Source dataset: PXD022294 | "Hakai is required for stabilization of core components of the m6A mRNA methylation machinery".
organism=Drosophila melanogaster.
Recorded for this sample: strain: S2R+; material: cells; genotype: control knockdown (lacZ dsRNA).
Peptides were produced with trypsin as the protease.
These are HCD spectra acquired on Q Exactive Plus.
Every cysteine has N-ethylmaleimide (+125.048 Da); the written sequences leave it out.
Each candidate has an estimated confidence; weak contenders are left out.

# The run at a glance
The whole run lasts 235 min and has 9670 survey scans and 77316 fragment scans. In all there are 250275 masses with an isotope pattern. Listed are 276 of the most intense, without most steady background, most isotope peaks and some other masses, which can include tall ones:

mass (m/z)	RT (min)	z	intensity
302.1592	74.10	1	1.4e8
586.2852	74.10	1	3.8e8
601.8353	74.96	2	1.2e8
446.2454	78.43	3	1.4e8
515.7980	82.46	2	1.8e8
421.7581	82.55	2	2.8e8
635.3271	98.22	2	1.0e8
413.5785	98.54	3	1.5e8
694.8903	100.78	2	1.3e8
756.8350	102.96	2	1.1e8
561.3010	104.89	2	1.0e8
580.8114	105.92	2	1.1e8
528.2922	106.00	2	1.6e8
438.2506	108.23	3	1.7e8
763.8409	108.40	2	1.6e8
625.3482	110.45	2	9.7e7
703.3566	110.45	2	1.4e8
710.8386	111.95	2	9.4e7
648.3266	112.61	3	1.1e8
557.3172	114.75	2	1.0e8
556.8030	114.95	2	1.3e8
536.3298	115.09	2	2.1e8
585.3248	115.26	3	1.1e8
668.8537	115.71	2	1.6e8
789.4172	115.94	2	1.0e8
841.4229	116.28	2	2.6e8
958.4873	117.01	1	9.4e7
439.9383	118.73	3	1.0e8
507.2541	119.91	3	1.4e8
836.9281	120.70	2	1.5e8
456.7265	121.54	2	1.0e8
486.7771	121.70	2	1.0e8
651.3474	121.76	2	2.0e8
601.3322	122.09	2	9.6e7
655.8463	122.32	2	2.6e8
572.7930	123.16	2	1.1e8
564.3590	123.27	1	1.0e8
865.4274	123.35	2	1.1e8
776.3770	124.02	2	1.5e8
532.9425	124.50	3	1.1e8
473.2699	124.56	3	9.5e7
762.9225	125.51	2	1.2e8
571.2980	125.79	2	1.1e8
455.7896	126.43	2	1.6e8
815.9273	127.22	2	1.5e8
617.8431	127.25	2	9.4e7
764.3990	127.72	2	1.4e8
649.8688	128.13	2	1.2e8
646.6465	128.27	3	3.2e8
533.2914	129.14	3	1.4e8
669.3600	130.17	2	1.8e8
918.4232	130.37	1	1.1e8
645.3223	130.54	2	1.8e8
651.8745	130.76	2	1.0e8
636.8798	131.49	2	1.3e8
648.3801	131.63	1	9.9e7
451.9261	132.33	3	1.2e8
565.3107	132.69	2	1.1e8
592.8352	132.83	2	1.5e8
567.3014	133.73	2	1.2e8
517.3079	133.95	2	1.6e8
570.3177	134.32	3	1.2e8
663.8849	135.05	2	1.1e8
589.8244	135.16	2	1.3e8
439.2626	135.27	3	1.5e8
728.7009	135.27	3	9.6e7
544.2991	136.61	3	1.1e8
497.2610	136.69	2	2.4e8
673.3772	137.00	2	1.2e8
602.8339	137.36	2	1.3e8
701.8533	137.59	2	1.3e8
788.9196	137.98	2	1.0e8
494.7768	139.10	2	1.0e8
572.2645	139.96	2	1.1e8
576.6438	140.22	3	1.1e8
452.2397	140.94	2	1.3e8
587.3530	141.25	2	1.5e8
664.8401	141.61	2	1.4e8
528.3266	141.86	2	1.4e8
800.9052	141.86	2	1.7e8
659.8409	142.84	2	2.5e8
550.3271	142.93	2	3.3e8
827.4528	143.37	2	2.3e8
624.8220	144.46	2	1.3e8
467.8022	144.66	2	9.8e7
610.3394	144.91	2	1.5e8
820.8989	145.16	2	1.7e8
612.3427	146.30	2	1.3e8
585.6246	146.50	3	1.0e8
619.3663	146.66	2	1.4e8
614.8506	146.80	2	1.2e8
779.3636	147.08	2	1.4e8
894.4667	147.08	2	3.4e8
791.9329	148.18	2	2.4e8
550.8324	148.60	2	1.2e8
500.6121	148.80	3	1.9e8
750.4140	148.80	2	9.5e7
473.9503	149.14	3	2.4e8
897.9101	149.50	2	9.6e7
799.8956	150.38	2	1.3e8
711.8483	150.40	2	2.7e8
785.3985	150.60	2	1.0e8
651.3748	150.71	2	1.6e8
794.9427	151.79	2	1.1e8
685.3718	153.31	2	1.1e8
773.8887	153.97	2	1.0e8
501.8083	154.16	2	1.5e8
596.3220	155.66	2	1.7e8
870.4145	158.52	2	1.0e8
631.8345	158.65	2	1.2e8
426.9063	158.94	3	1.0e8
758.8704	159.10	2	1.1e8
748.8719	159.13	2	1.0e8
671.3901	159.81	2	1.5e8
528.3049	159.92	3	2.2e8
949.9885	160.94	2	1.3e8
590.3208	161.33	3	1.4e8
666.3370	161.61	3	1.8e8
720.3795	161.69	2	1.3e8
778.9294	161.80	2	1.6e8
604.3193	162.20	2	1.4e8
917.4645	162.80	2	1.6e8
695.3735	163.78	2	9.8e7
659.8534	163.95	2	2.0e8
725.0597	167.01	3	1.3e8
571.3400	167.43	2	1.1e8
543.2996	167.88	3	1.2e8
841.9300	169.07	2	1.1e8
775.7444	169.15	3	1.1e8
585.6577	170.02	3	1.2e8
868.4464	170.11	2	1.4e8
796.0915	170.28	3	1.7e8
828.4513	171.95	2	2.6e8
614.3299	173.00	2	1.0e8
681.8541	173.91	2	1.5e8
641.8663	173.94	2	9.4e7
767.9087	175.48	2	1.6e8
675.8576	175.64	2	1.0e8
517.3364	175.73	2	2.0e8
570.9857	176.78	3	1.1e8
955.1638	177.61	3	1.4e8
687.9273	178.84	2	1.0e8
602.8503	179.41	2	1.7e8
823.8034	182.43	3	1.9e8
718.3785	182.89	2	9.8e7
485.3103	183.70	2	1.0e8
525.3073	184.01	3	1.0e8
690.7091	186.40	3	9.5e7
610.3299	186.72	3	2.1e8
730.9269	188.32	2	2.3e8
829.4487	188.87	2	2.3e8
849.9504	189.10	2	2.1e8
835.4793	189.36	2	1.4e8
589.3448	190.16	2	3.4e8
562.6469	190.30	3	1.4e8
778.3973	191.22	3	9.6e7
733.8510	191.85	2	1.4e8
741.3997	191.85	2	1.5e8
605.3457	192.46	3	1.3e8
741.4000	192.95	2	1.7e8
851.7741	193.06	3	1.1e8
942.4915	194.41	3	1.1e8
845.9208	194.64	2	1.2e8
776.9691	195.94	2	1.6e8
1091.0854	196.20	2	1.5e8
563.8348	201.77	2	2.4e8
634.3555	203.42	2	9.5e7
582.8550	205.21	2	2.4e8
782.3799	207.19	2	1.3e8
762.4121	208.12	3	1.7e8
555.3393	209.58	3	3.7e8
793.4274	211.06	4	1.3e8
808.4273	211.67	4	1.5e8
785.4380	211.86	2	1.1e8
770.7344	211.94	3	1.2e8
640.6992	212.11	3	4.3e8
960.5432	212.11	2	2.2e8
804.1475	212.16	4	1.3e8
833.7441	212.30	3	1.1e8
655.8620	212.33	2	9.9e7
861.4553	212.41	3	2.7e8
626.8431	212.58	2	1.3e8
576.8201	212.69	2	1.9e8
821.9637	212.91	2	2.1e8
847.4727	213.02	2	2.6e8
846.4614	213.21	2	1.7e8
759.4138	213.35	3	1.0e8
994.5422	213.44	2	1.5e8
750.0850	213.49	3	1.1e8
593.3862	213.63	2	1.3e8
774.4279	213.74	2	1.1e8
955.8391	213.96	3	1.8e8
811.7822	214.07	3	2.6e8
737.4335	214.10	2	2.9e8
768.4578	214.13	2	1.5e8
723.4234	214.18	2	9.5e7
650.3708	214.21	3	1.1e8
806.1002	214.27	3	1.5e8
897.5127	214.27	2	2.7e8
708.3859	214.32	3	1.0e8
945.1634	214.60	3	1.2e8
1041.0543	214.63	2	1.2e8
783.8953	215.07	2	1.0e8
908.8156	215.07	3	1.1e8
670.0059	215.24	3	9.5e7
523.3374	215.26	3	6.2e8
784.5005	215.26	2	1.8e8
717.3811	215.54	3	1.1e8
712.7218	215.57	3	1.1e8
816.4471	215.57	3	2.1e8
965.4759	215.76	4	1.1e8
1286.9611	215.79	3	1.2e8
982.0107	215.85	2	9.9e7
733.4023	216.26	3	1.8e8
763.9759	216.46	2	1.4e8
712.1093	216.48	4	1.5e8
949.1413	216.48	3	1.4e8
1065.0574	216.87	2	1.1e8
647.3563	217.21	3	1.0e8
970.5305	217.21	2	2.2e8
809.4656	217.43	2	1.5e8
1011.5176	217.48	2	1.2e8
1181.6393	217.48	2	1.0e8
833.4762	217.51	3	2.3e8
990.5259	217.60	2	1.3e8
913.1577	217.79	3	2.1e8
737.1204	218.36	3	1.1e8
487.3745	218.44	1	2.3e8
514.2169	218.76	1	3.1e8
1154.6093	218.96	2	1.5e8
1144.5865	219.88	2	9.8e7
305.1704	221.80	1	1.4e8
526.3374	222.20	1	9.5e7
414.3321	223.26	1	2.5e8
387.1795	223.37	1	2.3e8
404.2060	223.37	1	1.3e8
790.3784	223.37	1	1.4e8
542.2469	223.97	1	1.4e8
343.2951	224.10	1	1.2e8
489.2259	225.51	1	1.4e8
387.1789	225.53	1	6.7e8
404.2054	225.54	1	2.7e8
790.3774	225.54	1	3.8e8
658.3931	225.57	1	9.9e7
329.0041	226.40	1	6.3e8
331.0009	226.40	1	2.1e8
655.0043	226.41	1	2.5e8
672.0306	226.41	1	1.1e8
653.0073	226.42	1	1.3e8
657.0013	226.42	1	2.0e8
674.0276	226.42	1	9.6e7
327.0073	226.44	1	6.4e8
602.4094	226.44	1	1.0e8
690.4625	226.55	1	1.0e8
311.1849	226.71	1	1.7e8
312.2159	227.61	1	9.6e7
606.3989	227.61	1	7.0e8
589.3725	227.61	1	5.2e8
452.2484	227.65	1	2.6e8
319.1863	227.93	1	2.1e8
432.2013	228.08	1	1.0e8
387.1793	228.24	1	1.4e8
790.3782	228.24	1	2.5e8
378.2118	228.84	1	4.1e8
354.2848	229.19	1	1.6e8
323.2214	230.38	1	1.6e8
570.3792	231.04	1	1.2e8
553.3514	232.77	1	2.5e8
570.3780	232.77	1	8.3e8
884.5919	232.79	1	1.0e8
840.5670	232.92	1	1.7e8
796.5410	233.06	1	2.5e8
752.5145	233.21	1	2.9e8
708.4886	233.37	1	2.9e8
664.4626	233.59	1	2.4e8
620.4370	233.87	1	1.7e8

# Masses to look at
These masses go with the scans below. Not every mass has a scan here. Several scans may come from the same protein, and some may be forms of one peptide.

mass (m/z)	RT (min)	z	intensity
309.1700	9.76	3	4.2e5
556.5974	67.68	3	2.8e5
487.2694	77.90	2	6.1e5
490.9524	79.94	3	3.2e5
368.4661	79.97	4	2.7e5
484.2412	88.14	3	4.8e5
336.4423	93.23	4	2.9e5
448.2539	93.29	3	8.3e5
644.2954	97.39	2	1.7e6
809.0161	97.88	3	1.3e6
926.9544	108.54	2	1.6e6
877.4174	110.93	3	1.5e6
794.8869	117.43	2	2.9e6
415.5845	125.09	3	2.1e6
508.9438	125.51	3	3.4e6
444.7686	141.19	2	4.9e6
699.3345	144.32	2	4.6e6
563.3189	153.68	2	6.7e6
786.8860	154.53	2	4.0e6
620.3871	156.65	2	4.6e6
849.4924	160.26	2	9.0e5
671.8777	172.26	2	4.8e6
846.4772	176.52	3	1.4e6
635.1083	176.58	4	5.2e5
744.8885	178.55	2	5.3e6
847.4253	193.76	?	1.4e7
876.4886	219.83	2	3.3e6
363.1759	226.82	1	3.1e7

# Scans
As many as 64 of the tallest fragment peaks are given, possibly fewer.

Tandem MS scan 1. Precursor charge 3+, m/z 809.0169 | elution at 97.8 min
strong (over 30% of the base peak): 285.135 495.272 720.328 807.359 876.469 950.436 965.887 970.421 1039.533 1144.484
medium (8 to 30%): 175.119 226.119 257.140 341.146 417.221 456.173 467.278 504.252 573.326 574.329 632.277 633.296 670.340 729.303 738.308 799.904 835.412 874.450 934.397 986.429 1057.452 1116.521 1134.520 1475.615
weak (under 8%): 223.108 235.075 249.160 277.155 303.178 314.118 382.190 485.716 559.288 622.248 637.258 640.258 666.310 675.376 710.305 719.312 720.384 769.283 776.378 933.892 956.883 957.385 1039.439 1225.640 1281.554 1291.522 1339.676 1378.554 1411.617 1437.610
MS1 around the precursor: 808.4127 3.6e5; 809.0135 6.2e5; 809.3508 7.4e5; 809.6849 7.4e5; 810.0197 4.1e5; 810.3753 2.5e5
Candidates, best first:
#1 HFPIPQDDPSM[Oxidation]SSYSSESNQR 0.99
Marked peaks: 175.119 is y1 | 303.178 is y2 | 417.221 is y3 | 504.252 is y4 | 633.296 is y5 | 720.328 is y6 | 807.359 is y7 | 970.421 is y8 | 485.716 is y8^2 | 1057.452 is y9 | 1144.484 is y10 | 1291.522 is y11 | 1378.554 is y12 | 1475.615 is y13 | 738.308 is y13^2 | 965.887 is y17^2 | 285.135 is b2 | 382.190 is b3 | 495.272 is b4 | 720.384 is b6 | 835.412 is b7 | 950.436 is b8 | 1134.520 is b10 | 1281.554 is b11 | 1039.439 is y9-H2O | 637.258 is y11-H2O^2 | 1411.617 is y13-CH4SO | 729.303 is y13-H2O^2 | 933.892 is y17-CH4SO^2 | 956.883 is y17-H2O^2 | 957.385 is y17-NH3^2 | 1116.521 is b10-H2O | 632.277 is b11-H2O^2 | 1437.610 is b13-H2O | 719.312 is b13-H2O^2 | 257.140 is a2 | 467.278 is a4 | 226.119 is internal PQ | 235.075 is internal SM[Oxidation] | 341.146 is internal PQD | 456.173 is internal PQDD | 640.258 is internal PQDDPS | 666.310 is internal PIPQDD | 934.397 is y17-CH4SO^2 iso1

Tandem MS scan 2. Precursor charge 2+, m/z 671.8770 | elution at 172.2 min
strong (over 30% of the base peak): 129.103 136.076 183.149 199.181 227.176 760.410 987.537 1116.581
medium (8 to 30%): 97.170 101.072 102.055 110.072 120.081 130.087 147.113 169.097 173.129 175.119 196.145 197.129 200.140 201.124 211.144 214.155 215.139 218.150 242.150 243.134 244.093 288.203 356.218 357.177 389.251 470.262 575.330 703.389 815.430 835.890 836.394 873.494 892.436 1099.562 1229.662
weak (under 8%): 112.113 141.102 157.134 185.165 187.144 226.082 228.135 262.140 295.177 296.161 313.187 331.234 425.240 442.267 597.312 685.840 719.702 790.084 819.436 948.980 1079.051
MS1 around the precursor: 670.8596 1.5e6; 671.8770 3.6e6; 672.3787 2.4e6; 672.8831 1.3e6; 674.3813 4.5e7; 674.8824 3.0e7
Candidates, best first:
#1 ILENLGQWTLR 0.99
Marked peaks: 175.119 is y1 | 288.203 is y2 | 389.251 is y3 | 575.330 is y4 | 703.389 is y5 | 760.410 is y6 | 873.494 is y7 | 987.537 is y8 | 1116.581 is y9 | 1229.662 is y10 | 227.176 is b2 | 356.218 is b3 | 470.262 is b4 | 1099.562 is y9-NH3 | 199.181 is a2 | 442.267 is a4 | 187.144 is internal TL-CO | 197.129 is internal TL-H2O | 200.140 is internal NL-CO | 215.139 is internal TL | 226.082 is internal EN-H2O | 228.135 is internal NL | 243.134 is internal LE | 244.093 is internal EN | 357.177 is internal LEN | 101.072 is immonium Q | 102.055 is immonium E

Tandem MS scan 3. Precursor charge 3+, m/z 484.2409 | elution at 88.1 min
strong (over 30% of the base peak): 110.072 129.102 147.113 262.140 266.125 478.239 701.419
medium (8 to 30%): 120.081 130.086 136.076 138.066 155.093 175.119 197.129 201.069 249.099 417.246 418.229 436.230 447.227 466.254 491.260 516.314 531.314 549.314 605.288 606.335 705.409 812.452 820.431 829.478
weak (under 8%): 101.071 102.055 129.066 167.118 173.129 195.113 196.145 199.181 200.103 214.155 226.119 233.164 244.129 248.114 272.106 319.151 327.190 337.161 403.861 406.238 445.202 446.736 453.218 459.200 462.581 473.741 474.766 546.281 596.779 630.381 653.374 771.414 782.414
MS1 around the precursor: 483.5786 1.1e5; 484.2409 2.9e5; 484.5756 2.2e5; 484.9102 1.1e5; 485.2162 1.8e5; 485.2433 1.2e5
Candidates, best first:
#1 QICAQEHVLER 0.99
Marked peaks: 175.119 is y1 | 417.246 is y3 | 516.314 is y4 | 653.374 is y5 | 327.190 is y5^2 | 782.414 is y6 | 491.260 is y8^2 | 605.288 is y9^2 | 403.861 is y9^3 | 446.736 is y7-H2O^2 | 447.227 is y7-NH3^2 | 596.779 is y9-NH3^2 | 459.200 is b7-H2O^2 | 101.071 is a1 | 214.155 is a2 | 478.239 is parent-H2O^3 | 102.055 is immonium E | 110.072 is immonium H

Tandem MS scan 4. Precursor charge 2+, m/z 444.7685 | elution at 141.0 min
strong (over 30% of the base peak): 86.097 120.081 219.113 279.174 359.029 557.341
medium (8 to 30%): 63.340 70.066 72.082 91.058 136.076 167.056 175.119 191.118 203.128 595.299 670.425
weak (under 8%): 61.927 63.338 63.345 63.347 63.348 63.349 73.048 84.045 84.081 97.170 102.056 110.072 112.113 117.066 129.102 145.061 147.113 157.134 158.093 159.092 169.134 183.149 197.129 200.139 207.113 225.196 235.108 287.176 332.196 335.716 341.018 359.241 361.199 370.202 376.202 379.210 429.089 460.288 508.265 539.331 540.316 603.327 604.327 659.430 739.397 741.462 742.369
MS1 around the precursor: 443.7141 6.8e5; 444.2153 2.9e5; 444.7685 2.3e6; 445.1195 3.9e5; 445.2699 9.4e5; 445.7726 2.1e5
Candidates, best first:
#1 FALPTLAR 0.99
Marked peaks: 175.119 is y1 | 359.241 is y3 | 460.288 is y4 | 557.341 is y5 | 279.174 is y5^2 | 670.425 is y6 | 335.716 is y6^2 | 741.462 is y7 | 219.113 is b2 | 332.196 is b3 | 158.093 is y1-NH3 | 539.331 is y5-H2O | 540.316 is y5-NH3 | 191.118 is a2 | 70.066 is immonium P | 86.097 is immonium L/I | 120.081 is immonium F

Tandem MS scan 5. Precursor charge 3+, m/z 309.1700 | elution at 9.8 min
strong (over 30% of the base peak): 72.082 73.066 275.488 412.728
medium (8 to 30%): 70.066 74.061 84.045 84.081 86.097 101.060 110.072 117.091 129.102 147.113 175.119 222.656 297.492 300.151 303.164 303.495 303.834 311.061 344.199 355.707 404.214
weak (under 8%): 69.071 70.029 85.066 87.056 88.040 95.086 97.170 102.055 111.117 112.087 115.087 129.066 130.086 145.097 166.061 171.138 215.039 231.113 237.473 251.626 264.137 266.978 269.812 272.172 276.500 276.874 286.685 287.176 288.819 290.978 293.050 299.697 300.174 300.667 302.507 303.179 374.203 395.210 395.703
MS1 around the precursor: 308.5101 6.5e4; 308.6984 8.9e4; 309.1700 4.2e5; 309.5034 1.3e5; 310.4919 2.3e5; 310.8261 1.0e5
Candidates, best first:
#1 TNHEIRR 0.80
Marked peaks: 175.119 is y1 | 222.656 is y3^2 | 287.176 is y4^2 | 355.707 is y5^2 | 237.473 is y5^3 | 412.728 is y6^2 | 275.488 is y6^3 | 404.214 is y6-NH3^2 | 74.061 is a1 | 303.164 is parent-H2O^3 | 303.495 is parent-NH3^3 | 84.045 is immonium E-H2O | 86.097 is immonium L/I | 87.056 is immonium N | 102.055 is immonium E | 110.072 is immonium H | 112.087 is immonium R-NH3

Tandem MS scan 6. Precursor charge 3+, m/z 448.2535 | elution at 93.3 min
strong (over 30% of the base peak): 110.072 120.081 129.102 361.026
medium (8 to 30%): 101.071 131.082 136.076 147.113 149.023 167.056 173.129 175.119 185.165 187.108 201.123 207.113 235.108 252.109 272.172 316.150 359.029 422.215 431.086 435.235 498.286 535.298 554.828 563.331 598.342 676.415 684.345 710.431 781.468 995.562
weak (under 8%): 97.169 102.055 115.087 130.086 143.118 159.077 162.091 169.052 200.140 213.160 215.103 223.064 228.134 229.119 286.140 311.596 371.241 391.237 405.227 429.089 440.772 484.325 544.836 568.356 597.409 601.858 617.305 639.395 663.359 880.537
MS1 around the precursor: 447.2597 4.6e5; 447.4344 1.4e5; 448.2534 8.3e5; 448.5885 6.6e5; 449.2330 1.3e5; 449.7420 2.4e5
Candidates, best first:
#1 FSIDVAAAGHVKK 0.99
Marked peaks: 147.113 is y1 | 568.356 is y5 | 639.395 is y6 | 710.431 is y7 | 781.468 is y8 | 391.237 is y8^2 | 880.537 is y9 | 440.772 is y9^2 | 995.562 is y10 | 498.286 is y10^2 | 554.828 is y11^2 | 598.342 is y12^2 | 235.108 is b2 | 129.102 is y1-H2O | 130.086 is y1-NH3 | 207.113 is a2 | 286.140 is internal DVA | 316.150 is internal SID | 110.072 is immonium H | 120.081 is immonium F
Looks chimeric with: HNIGLQLKYPR/3 at m/z 446.93, with 175.119 is y1 | 252.109 is b2 | 272.172 is y2 | 422.215 is b4 | 435.235 is y3 | 535.298 is b5 | 563.331 is y4 | 663.359 is b6 | 676.415 is y5

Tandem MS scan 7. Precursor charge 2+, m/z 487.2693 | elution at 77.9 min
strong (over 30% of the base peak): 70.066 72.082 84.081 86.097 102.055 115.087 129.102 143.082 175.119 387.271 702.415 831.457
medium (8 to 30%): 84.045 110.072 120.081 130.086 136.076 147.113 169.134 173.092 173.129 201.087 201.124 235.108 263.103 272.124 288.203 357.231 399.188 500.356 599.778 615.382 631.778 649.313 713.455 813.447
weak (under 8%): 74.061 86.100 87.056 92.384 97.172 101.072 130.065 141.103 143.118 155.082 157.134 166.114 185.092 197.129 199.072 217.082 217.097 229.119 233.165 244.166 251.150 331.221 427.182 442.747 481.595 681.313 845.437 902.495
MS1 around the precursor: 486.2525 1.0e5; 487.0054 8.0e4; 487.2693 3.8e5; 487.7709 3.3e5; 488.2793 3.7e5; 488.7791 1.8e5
Candidates, best first:
#1 AAESDIVLR 0.99
Marked peaks: 175.119 is y1 | 288.203 is y2 | 387.271 is y3 | 500.356 is y4 | 615.382 is y5 | 702.415 is y6 | 831.457 is y7 | 902.495 is y8 | 143.082 is b2 | 272.124 is b3 | 813.447 is y7-H2O | 442.747 is y8-H2O^2 | 115.087 is a2 | 173.092 is internal AE-CO | 199.072 is internal ES-H2O | 201.087 is internal AE | 201.124 is internal DI-CO | 217.082 is internal ES | 229.119 is internal DI | 72.082 is immonium V | 84.045 is immonium E-H2O | 86.097 is immonium L/I | 102.055 is immonium E

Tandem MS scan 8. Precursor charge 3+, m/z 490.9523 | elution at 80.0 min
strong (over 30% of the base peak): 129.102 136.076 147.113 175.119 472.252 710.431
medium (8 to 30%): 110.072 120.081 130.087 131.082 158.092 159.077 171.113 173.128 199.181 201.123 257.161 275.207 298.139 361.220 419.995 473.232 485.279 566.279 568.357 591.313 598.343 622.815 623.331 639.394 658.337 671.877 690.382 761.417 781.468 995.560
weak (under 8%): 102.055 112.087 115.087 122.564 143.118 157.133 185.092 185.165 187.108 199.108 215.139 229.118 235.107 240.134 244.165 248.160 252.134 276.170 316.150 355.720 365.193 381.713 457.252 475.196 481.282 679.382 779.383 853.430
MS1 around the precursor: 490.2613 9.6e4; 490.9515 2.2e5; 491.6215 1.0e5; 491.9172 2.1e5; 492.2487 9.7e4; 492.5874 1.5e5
Relative to scan 6, the neutral mass is about 128.10 Da heavier. Recurring here: that scan's y1, y5, y6, y7, y8, y10 and y12^2.
Candidates, best first:
#1 KFSIDVAAAGHVKK 0.99
Marked peaks: 147.113 is y1 | 275.207 is y2 | 568.357 is y5 | 639.394 is y6 | 710.431 is y7 | 355.720 is y7^2 | 781.468 is y8 | 995.560 is y10 | 598.343 is y12^2 | 671.877 is y13^2 | 276.170 is b2 | 591.313 is b5 | 690.382 is b6 | 761.417 is b7 | 129.102 is y1-H2O | 130.087 is y1-NH3 | 472.252 is b10-NH3^2 | 485.279 is parent-NH3^3 | 298.139 is internal SID-H2O | 316.150 is internal SID | 365.193 is internal AGHV | 110.072 is immonium H | 120.081 is immonium F

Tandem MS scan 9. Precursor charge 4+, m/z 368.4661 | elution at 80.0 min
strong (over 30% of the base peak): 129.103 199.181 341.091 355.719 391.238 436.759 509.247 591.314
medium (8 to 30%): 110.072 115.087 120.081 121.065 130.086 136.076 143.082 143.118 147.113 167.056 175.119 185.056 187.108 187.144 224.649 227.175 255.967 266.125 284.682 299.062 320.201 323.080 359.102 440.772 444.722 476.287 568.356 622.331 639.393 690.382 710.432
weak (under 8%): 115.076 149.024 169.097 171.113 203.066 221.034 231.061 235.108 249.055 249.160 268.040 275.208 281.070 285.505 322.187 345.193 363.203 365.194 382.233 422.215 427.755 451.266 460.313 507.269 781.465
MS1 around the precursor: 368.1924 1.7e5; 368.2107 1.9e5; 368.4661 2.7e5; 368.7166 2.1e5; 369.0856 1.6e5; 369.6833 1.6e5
Same neutral mass as scan 8, in a different charge state and at about the same time. The peaks in common include scan 8's b6, y1, y2, y5, y6, y7, y7^2 and y8.
Candidates, best first:
#1 KFSIDVAAAGHVKK 0.99
Marked peaks: 147.113 is y1 | 275.208 is y2 | 568.356 is y5 | 284.682 is y5^2 | 639.393 is y6 | 320.201 is y6^2 | 710.432 is y7 | 355.719 is y7^2 | 781.465 is y8 | 391.238 is y8^2 | 440.772 is y9^2 | 363.203 is b3 | 476.287 is b4 | 591.314 is b5 | 690.382 is b6 | 129.103 is y1-H2O | 130.086 is y1-NH3 | 345.193 is b3-H2O | 266.125 is internal AGH | 365.194 is internal AGHV | 110.072 is immonium H | 120.081 is immonium F

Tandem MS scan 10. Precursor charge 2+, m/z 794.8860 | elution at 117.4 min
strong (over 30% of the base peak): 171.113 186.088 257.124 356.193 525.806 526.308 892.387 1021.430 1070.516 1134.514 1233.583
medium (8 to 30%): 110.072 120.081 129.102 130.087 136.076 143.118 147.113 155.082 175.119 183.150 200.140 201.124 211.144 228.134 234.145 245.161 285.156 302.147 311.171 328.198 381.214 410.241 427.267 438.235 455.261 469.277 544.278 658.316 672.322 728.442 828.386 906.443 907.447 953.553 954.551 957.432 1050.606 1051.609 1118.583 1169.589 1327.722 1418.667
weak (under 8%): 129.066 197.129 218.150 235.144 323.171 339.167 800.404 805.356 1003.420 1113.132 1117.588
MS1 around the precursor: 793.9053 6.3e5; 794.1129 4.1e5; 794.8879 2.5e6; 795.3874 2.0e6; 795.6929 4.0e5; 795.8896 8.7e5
Candidates, best first:
#1 VAGQVLESM[Oxidation]NYFSK 0.99
Marked peaks: 147.113 is y1 | 234.145 is y2 | 381.214 is y3 | 544.278 is y4 | 658.316 is y5 | 805.356 is y6 | 892.387 is y7 | 1021.430 is y8 | 1134.514 is y9 | 1233.583 is y10 | 1418.667 is y12 | 171.113 is b2 | 228.134 is b3 | 356.193 is b4 | 455.261 is b5 | 129.102 is y1-H2O | 130.087 is y1-NH3 | 828.386 is y7-CH4SO | 957.432 is y8-CH4SO | 1003.420 is y8-H2O | 1070.516 is y9-CH4SO | 1169.589 is y10-CH4SO | 672.322 is y11-H2O^2 | 339.167 is b4-NH3 | 438.235 is b5-NH3 | 143.118 is a2 | 200.140 is a3 | 328.198 is a4 | 427.267 is a5 | 129.066 is internal AG | 186.088 is internal GQ | 257.124 is internal AGQ | 285.156 is internal GQV | 120.081 is immonium F | 136.076 is immonium Y

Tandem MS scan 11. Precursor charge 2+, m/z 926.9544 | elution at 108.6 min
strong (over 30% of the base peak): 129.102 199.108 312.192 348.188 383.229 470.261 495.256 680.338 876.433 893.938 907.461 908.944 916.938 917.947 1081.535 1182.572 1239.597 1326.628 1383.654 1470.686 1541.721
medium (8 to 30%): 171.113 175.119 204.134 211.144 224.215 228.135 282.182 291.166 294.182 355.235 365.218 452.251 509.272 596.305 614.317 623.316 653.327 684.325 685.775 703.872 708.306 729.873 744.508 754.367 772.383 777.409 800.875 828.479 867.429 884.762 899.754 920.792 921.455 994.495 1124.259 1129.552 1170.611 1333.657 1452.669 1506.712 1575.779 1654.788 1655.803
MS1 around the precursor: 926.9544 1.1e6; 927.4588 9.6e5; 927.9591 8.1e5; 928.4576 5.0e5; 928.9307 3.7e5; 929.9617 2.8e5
Candidates, best first:
#1 TPLASGSGTSSGGLGGAFGSGK 0.99
Marked peaks: 204.134 is y2 | 291.166 is y3 | 348.188 is y4 | 495.256 is y5 | 623.316 is y7 | 680.338 is y8 | 907.461 is y11 | 994.495 is y12 | 1081.535 is y13 | 1182.572 is y14 | 1239.597 is y15 | 1326.628 is y16 | 1383.654 is y17 | 1470.686 is y18 | 1541.721 is y19 | 876.433 is y21^2 | 199.108 is b2 | 312.192 is b3 | 383.229 is b4 | 470.261 is b5 | 614.317 is b7 | 772.383 is b9 | 129.102 is y1-H2O | 1452.669 is y18-H2O | 867.429 is y21-H2O^2 | 294.182 is b3-H2O | 365.218 is b4-H2O | 452.251 is b5-H2O | 509.272 is b6-H2O | 596.305 is b7-H2O | 653.327 is b8-H2O | 754.367 is b9-H2O | 171.113 is a2 | 355.235 is a4 | 917.947 is parent-H2O^2 | 211.144 is internal PL | 228.135 is internal GGL | 282.182 is internal PLA

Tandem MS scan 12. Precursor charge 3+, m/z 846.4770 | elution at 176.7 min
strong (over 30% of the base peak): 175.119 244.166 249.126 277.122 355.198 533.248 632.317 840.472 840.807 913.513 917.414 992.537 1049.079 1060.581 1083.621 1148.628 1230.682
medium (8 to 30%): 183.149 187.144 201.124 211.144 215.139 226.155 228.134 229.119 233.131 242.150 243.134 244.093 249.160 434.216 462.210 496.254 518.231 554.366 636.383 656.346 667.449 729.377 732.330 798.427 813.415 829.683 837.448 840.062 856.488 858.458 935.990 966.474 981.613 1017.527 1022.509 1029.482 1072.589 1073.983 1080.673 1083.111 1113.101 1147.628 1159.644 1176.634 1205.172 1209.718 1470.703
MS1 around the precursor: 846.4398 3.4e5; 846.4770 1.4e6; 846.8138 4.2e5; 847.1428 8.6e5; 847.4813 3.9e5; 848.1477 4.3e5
Candidates, best first:
#1 KLAQLLNTVVEQQTIKELDEPK 0.99
Marked peaks: 244.166 is y2 | 858.458 is y7 | 1072.589 is y9 | 729.377 is y12^2 | 935.990 is y16^2 | 992.537 is y17^2 | 1049.079 is y18^2 | 1113.101 is y19^2 | 1148.628 is y20^2 | 1205.172 is y21^2 | 554.366 is b5 | 667.449 is b6 | 981.613 is b9 | 1080.673 is b10 | 1209.718 is b11 | 1083.111 is b19^2 | 1147.628 is b20^2 | 226.155 is y2-H2O | 355.198 is y3-H2O | 656.346 is y11-NH3^2 | 840.807 is parent-NH3^3 | 1083.621 is b19^2 iso1

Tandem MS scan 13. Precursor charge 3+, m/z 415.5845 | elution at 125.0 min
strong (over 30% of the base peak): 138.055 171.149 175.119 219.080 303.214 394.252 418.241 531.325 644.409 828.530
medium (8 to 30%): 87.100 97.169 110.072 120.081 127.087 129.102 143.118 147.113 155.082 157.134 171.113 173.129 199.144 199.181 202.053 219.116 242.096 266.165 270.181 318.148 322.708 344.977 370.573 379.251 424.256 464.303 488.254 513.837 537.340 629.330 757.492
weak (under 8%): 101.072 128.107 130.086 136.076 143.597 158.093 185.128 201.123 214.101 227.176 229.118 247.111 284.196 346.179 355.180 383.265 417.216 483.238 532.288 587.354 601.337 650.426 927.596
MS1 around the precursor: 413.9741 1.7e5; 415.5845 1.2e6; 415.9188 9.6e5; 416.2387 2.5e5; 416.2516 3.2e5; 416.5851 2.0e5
Candidates, best first:
#1 AM[Oxidation]VVAILLDKR 0.99
Marked peaks: 175.119 is y1 | 303.214 is y2 | 418.241 is y3 | 531.325 is y4 | 266.165 is y4^2 | 644.409 is y5 | 322.708 is y5^2 | 757.492 is y6 | 379.251 is y6^2 | 828.530 is y7 | 927.596 is y8 | 464.303 is y8^2 | 513.837 is y9^2 | 587.354 is y10^2 | 219.080 is b2 | 318.148 is b3 | 417.216 is b4 | 488.254 is b5 | 601.337 is b6 | 158.093 is y1-NH3 | 143.597 is y2-NH3^2 | 155.082 is b2-CH4SO | 424.256 is b5-CH4SO | 537.340 is b6-CH4SO | 650.426 is b7-CH4SO | 394.252 is parent-CH4SO^3 | 143.118 is internal VA-CO | 157.134 is internal AI-CO | 171.113 is internal VA | 171.149 is internal VV-CO | 185.128 is internal AI | 199.144 is internal VV | 199.181 is internal IL-CO | 201.123 is internal LD-CO | 219.116 is internal M[Oxidation]V-CO | 227.176 is internal IL | 229.118 is internal LD | 247.111 is internal M[Oxidation]V | 270.181 is internal VVA | 284.196 is internal VAI | 346.179 is internal M[Oxidation]VV | 383.265 is internal VVAI

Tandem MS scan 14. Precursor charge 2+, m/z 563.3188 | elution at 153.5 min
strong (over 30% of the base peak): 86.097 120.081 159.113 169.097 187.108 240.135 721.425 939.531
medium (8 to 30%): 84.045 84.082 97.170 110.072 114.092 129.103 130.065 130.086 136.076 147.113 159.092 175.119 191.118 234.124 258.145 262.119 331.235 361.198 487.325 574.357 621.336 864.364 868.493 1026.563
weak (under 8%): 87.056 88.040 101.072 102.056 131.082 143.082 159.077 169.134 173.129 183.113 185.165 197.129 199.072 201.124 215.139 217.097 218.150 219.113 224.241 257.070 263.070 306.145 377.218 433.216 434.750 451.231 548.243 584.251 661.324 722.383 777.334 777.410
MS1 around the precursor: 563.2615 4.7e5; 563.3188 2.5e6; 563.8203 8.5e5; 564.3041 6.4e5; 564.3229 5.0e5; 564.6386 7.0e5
Candidates, best first:
#1 VSAFFSGVLAK 0.99
Marked peaks: 147.113 is y1 | 218.150 is y2 | 331.235 is y3 | 487.325 is y5 | 574.357 is y6 | 721.425 is y7 | 868.493 is y8 | 434.750 is y8^2 | 939.531 is y9 | 1026.563 is y10 | 187.108 is b2 | 258.145 is b3 | 129.103 is y1-H2O | 130.086 is y1-NH3 | 201.124 is y2-NH3 | 169.097 is b2-H2O | 240.135 is b3-H2O | 159.113 is a2 | 131.082 is internal SA-CO | 159.077 is internal SA | 191.118 is internal AF-CO | 219.113 is internal AF | 306.145 is internal SAF | 84.082 is immonium K-NH3 | 86.097 is immonium L/I | 120.081 is immonium F

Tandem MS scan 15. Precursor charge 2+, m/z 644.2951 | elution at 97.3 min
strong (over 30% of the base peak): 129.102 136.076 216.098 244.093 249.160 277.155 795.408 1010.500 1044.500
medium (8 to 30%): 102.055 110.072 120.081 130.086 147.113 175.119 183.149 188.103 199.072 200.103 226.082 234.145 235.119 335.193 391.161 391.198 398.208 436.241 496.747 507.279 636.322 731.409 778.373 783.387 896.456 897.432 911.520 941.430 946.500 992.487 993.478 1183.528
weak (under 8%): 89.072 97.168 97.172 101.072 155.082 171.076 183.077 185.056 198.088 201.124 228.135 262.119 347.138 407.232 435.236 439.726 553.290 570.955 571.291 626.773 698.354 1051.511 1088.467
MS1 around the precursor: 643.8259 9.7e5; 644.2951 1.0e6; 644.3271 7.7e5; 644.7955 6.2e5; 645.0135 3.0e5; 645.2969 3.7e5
Candidates, best first:
#1 NEFNFEATTSK 0.99
Marked peaks: 147.113 is y1 | 234.145 is y2 | 335.193 is y3 | 436.241 is y4 | 507.279 is y5 | 636.322 is y6 | 783.387 is y7 | 897.432 is y8 | 1044.500 is y9 | 244.093 is b2 | 391.161 is b3 | 129.102 is y1-H2O | 130.086 is y1-NH3 | 226.082 is b2-H2O | 216.098 is a2 | 102.055 is immonium E | 120.081 is immonium F
Looks chimeric with: YLNTPYQM[Oxidation]IK/2 at m/z 643.83, with 277.155 is b2 | 391.198 is b3 | 407.232 is y3 | 698.354 is y5 | 795.408 is y6 | 896.456 is y7 | 1010.500 is y8

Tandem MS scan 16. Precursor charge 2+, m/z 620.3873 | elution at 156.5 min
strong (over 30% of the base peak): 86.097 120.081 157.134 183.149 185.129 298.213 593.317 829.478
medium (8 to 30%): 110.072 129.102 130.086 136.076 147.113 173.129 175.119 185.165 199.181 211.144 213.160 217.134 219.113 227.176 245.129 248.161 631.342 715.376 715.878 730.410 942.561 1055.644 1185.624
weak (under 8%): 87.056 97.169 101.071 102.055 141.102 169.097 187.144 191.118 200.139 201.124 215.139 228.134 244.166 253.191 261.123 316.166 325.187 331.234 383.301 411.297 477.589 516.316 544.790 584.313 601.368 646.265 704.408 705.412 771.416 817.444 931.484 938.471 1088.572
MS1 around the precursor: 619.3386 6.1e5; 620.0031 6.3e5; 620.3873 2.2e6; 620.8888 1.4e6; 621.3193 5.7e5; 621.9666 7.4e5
Candidates, best first:
#1 AILIVVDNAALK 0.99
Marked peaks: 147.113 is y1 | 331.234 is y3 | 516.316 is y5 | 631.342 is y6 | 730.410 is y7 | 829.478 is y8 | 942.561 is y9 | 1055.644 is y10 | 185.129 is b2 | 298.213 is b3 | 411.297 is b4 | 129.102 is y1-H2O | 130.086 is y1-NH3 | 157.134 is a2 | 383.301 is a4 | 185.165 is internal IV-CO | 199.181 is internal IL-CO | 213.160 is internal IV | 227.176 is internal IL | 86.097 is immonium L/I | 87.056 is immonium N

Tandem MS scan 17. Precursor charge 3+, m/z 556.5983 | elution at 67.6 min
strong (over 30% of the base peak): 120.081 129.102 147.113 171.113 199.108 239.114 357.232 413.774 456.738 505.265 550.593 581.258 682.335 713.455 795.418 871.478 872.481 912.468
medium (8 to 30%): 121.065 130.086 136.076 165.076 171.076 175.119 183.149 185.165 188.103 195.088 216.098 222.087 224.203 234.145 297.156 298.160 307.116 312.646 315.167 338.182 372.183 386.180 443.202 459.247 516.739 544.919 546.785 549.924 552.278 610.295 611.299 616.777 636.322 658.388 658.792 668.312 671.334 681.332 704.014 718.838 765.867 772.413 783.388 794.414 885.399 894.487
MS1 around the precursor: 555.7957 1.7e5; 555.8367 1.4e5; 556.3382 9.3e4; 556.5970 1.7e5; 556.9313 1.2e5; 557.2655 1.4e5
Relative to scan 15, this peptide measures about 380.20 Da heavier. Recurring here: scan 15's y1, y2, y6 and y7.
Candidates, best first:
#1 HSRNEFNFEATTSK 0.99
Marked peaks: 147.113 is y1 | 234.145 is y2 | 636.322 is y6 | 783.388 is y7 | 765.867 is y13^2 | 312.646 is b5^2 | 386.180 is b6^2 | 885.399 is b7 | 443.202 is b7^2 | 516.739 is b8^2 | 581.258 is b9^2 | 616.777 is b10^2 | 129.102 is y1-H2O | 130.086 is y1-NH3 | 658.792 is b11-NH3^2 | 550.593 is parent-H2O^3 | 120.081 is immonium F

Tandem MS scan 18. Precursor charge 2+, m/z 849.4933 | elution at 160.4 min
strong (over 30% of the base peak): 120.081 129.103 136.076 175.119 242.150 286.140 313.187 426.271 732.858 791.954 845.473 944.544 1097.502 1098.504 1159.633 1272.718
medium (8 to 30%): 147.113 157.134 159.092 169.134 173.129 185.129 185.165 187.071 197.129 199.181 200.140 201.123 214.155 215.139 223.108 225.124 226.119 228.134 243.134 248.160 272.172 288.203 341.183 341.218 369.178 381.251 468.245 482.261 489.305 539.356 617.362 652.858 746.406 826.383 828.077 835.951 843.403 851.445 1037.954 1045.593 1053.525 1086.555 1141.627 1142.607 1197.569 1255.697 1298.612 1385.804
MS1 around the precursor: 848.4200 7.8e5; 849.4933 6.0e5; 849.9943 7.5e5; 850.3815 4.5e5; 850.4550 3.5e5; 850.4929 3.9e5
Candidates, best first:
#1 LAQLLNTVVEQQTIK 0.99
Marked peaks: 147.113 is y1 | 489.305 is y4 | 617.362 is y5 | 746.406 is y6 | 845.473 is y7 | 944.544 is y8 | 1045.593 is y9 | 1159.633 is y10 | 1272.718 is y11 | 1385.804 is y12 | 185.129 is b2 | 313.187 is b3 | 426.271 is b4 | 539.356 is b5 | 129.103 is y1-H2O | 1141.627 is y10-H2O | 1142.607 is y10-NH3 | 1255.697 is y11-NH3 | 157.134 is a2 | 341.218 is internal LLN

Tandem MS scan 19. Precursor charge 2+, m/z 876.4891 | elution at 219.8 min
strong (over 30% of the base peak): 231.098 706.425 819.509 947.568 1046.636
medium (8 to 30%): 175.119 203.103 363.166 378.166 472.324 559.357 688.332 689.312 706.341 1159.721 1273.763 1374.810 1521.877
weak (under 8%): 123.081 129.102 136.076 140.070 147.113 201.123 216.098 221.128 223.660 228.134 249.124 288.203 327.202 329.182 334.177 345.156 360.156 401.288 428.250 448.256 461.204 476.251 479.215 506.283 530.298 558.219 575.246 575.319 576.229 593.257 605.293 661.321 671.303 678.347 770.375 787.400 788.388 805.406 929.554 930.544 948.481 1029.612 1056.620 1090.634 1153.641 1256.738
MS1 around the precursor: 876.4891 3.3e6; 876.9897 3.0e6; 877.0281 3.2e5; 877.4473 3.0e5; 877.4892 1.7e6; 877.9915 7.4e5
Candidates, best first:
#1 TEFTNLVQLFSALIR 0.99
Marked peaks: 175.119 is y1 | 288.203 is y2 | 401.288 is y3 | 472.324 is y4 | 559.357 is y5 | 706.425 is y6 | 819.509 is y7 | 947.568 is y8 | 1046.636 is y9 | 1159.721 is y10 | 1273.763 is y11 | 1374.810 is y12 | 1521.877 is y13 | 231.098 is b2 | 378.166 is b3 | 479.215 is b4 | 593.257 is b5 | 706.341 is b6 | 805.406 is b7 | 929.554 is y8-H2O | 930.544 is y8-NH3 | 1029.612 is y9-NH3 | 1256.738 is y11-NH3 | 360.156 is b3-H2O | 461.204 is b4-H2O | 575.246 is b5-H2O | 576.229 is b5-NH3 | 688.332 is b6-H2O | 689.312 is b6-NH3 | 787.400 is b7-H2O | 788.388 is b7-NH3 | 203.103 is a2 | 678.347 is a6 | 216.098 is internal TN | 221.128 is internal FT-CO | 228.134 is internal NL | 249.124 is internal FT | 327.202 is internal NLV | 329.182 is internal TNL | 345.156 is internal FTN-H2O | 363.166 is internal FTN | 428.250 is internal TNLV | 476.251 is internal FTNL

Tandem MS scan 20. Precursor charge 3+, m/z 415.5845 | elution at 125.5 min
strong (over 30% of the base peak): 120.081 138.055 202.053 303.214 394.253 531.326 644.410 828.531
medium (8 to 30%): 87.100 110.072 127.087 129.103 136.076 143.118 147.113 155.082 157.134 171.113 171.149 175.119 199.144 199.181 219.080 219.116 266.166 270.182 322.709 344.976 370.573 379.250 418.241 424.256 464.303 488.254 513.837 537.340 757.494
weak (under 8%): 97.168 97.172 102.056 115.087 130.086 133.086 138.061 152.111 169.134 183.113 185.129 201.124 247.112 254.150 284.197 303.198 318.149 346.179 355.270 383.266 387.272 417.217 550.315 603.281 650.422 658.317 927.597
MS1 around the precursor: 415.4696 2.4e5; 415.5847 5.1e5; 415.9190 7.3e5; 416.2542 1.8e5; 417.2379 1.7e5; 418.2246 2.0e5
Same precursor as scan 13 and at about the same time. Recurring here: that scan's y5, y5^2, y6, y6^2, y7, y8, y8^2 and y9^2.
Candidates, best first:
#1 AM[Oxidation]VVAILLDKR 0.99
Marked peaks: 175.119 is y1 | 303.214 is y2 | 152.111 is y2^2 | 418.241 is y3 | 531.326 is y4 | 266.166 is y4^2 | 644.410 is y5 | 322.709 is y5^2 | 757.494 is y6 | 379.250 is y6^2 | 828.531 is y7 | 927.597 is y8 | 464.303 is y8^2 | 513.837 is y9^2 | 219.080 is b2 | 318.149 is b3 | 417.217 is b4 | 488.254 is b5 | 155.082 is b2-CH4SO | 254.150 is b3-CH4SO | 424.256 is b5-CH4SO | 537.340 is b6-CH4SO | 650.422 is b7-CH4SO | 394.253 is parent-CH4SO^3 | 270.182 is internal VVA | 284.197 is internal VAI | 346.179 is internal M[Oxidation]VV | 383.266 is internal VVAI

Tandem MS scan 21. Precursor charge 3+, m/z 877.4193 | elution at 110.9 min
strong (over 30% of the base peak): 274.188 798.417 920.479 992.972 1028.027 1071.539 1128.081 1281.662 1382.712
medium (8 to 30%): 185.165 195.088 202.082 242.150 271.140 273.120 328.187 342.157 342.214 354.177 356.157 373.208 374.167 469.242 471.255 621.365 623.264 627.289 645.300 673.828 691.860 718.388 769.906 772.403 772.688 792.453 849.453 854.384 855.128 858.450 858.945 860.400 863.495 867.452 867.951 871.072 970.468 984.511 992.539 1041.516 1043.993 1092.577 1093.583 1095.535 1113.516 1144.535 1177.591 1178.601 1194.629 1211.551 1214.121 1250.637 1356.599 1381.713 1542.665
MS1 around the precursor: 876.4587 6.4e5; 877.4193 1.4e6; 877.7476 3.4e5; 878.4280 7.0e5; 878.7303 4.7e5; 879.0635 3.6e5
Candidates, best first:
#1 HGFTTTPPLSDEFGTAHNSNVNASK with an M+1 precursor 0.85
Marked peaks: 970.468 is y9 | 1041.516 is y10 | 673.828 is y13^2 | 992.972 is y19^2 | 1144.535 is y22^2 | 195.088 is b2 | 342.157 is b3 | 645.300 is b6 | 627.289 is b6-H2O | 871.072 is parent-H2O^3

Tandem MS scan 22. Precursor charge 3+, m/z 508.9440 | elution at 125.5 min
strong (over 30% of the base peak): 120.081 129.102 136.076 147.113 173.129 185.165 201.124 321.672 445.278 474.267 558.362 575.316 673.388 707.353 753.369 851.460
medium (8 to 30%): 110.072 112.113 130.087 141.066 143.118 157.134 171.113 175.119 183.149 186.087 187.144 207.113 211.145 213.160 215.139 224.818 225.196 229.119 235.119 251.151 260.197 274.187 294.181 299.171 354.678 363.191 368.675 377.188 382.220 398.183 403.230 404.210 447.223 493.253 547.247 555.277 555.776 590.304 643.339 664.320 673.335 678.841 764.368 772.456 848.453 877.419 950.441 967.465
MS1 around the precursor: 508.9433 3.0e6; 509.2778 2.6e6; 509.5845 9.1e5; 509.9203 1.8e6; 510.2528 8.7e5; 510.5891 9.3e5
Candidates, best first:
#1 YPHLGGQVDIGQLK 0.99
Marked peaks: 147.113 is y1 | 260.197 is y2 | 445.278 is y4 | 558.362 is y5 | 673.388 is y6 | 772.456 is y7 | 398.183 is b3 | 753.369 is b7 | 377.188 is b7^2 | 967.465 is b9 | 129.102 is y1-H2O | 130.087 is y1-NH3 | 493.253 is b4-H2O | 368.675 is b7-NH3^2 | 950.441 is b9-NH3 | 299.171 is internal IGQ | 590.304 is internal PHLGGQ | 110.072 is immonium H | 136.076 is immonium Y

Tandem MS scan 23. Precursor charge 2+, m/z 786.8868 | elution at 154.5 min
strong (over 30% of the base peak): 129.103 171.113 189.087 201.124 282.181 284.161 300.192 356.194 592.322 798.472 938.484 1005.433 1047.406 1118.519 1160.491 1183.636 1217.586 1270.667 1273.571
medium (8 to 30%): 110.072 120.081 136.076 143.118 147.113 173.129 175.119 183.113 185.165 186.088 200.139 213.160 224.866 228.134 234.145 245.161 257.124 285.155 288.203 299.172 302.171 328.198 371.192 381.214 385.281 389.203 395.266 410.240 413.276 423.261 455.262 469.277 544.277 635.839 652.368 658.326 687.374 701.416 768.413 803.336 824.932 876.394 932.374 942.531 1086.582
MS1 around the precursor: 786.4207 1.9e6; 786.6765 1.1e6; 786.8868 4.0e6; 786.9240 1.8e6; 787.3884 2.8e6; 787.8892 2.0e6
Relative to scan 10, the neutral mass is about 16.00 Da lighter. Shared peaks include that scan's b3, b4, b5, y1, y2, y3, y4 and y5. Shifted by that mass: scan 10's y7 to 876.394, y8 to 1005.433, y9 to 1118.519, y10 to 1217.586.
Candidates, best first:
#1 VAGQVLESMNYFSK 0.99
Marked peaks: 147.113 is y1 | 234.145 is y2 | 381.214 is y3 | 544.277 is y4 | 658.326 is y5 | 876.394 is y7 | 1005.433 is y8 | 1118.519 is y9 | 1217.586 is y10 | 171.113 is b2 | 228.134 is b3 | 356.194 is b4 | 455.262 is b5 | 129.103 is y1-H2O | 143.118 is a2 | 200.139 is a3 | 328.198 is a4 | 257.124 is internal AGQ | 285.155 is internal GQV | 120.081 is immonium F | 136.076 is immonium Y
Looks chimeric with: TSLSPGSGVVTYYLK/2 at m/z 786.42, with 189.087 is b2 | 302.171 is b3 | 389.203 is b4 | 423.261 is y3 | 687.374 is y5 | 942.531 is y8 | 1086.582 is y10 | 1183.636 is y11 | 1270.667 is y12

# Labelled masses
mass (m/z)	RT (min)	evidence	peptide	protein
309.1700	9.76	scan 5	TNHEIRR (uncertain)	kto, if the peptide is right
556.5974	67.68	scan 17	HSRNEFNFEATTSK	kto
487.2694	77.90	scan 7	AAESDIVLR	kto
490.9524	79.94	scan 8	KFSIDVAAAGHVKK	kto
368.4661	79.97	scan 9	KFSIDVAAAGHVKK	kto
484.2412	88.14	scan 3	QICAQEHVLER	kto
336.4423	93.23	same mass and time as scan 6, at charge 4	FSIDVAAAGHVKK	kto
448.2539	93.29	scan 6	FSIDVAAAGHVKK	kto
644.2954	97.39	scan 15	NEFNFEATTSK	kto
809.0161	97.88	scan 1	HFPIPQDDPSM[Oxidation]SSYSSESNQR	kto
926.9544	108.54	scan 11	TPLASGSGTSSGGLGGAFGSGK	kto
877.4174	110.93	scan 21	HGFTTTPPLSDEFGTAHNSNVNASK with an M+1 precursor	kto
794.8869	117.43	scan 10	VAGQVLESM[Oxidation]NYFSK	kto
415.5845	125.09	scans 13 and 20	AM[Oxidation]VVAILLDKR	kto
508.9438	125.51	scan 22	YPHLGGQVDIGQLK	kto
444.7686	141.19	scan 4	FALPTLAR	kto
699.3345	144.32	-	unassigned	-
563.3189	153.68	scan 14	VSAFFSGVLAK	kto
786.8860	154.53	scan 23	VAGQVLESMNYFSK	kto
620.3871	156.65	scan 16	AILIVVDNAALK	kto
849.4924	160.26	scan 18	LAQLLNTVVEQQTIK	kto
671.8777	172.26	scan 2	ILENLGQWTLR	kto
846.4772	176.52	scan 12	KLAQLLNTVVEQQTIKELDEPK	kto
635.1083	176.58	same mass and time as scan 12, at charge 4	KLAQLLNTVVEQQTIKELDEPK	kto
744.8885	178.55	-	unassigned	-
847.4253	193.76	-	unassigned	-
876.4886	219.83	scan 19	TEFTNLVQLFSALIR	kto
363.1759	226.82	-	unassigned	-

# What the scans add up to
- Scans 1, 2, 3, 4, 6, 7, 8, 9, 10, 11, 12, 13, 14, 15, 16, 17, 18, 19, 20, 21, 22 and 23: 19 peptides of Mediator of RNA polymerase II transcription subunit 12 (kto, Q9VW47). These scans cover residues 40-75, 408-429, 518-526, 626-636, 697-711, 832-852, 884-911, 1190-1203, 1230-1237, 1321-1354, 1423-1433, 1484-1494 and 1571-1584 of its 2531 residues. Scan 5 may belong here too.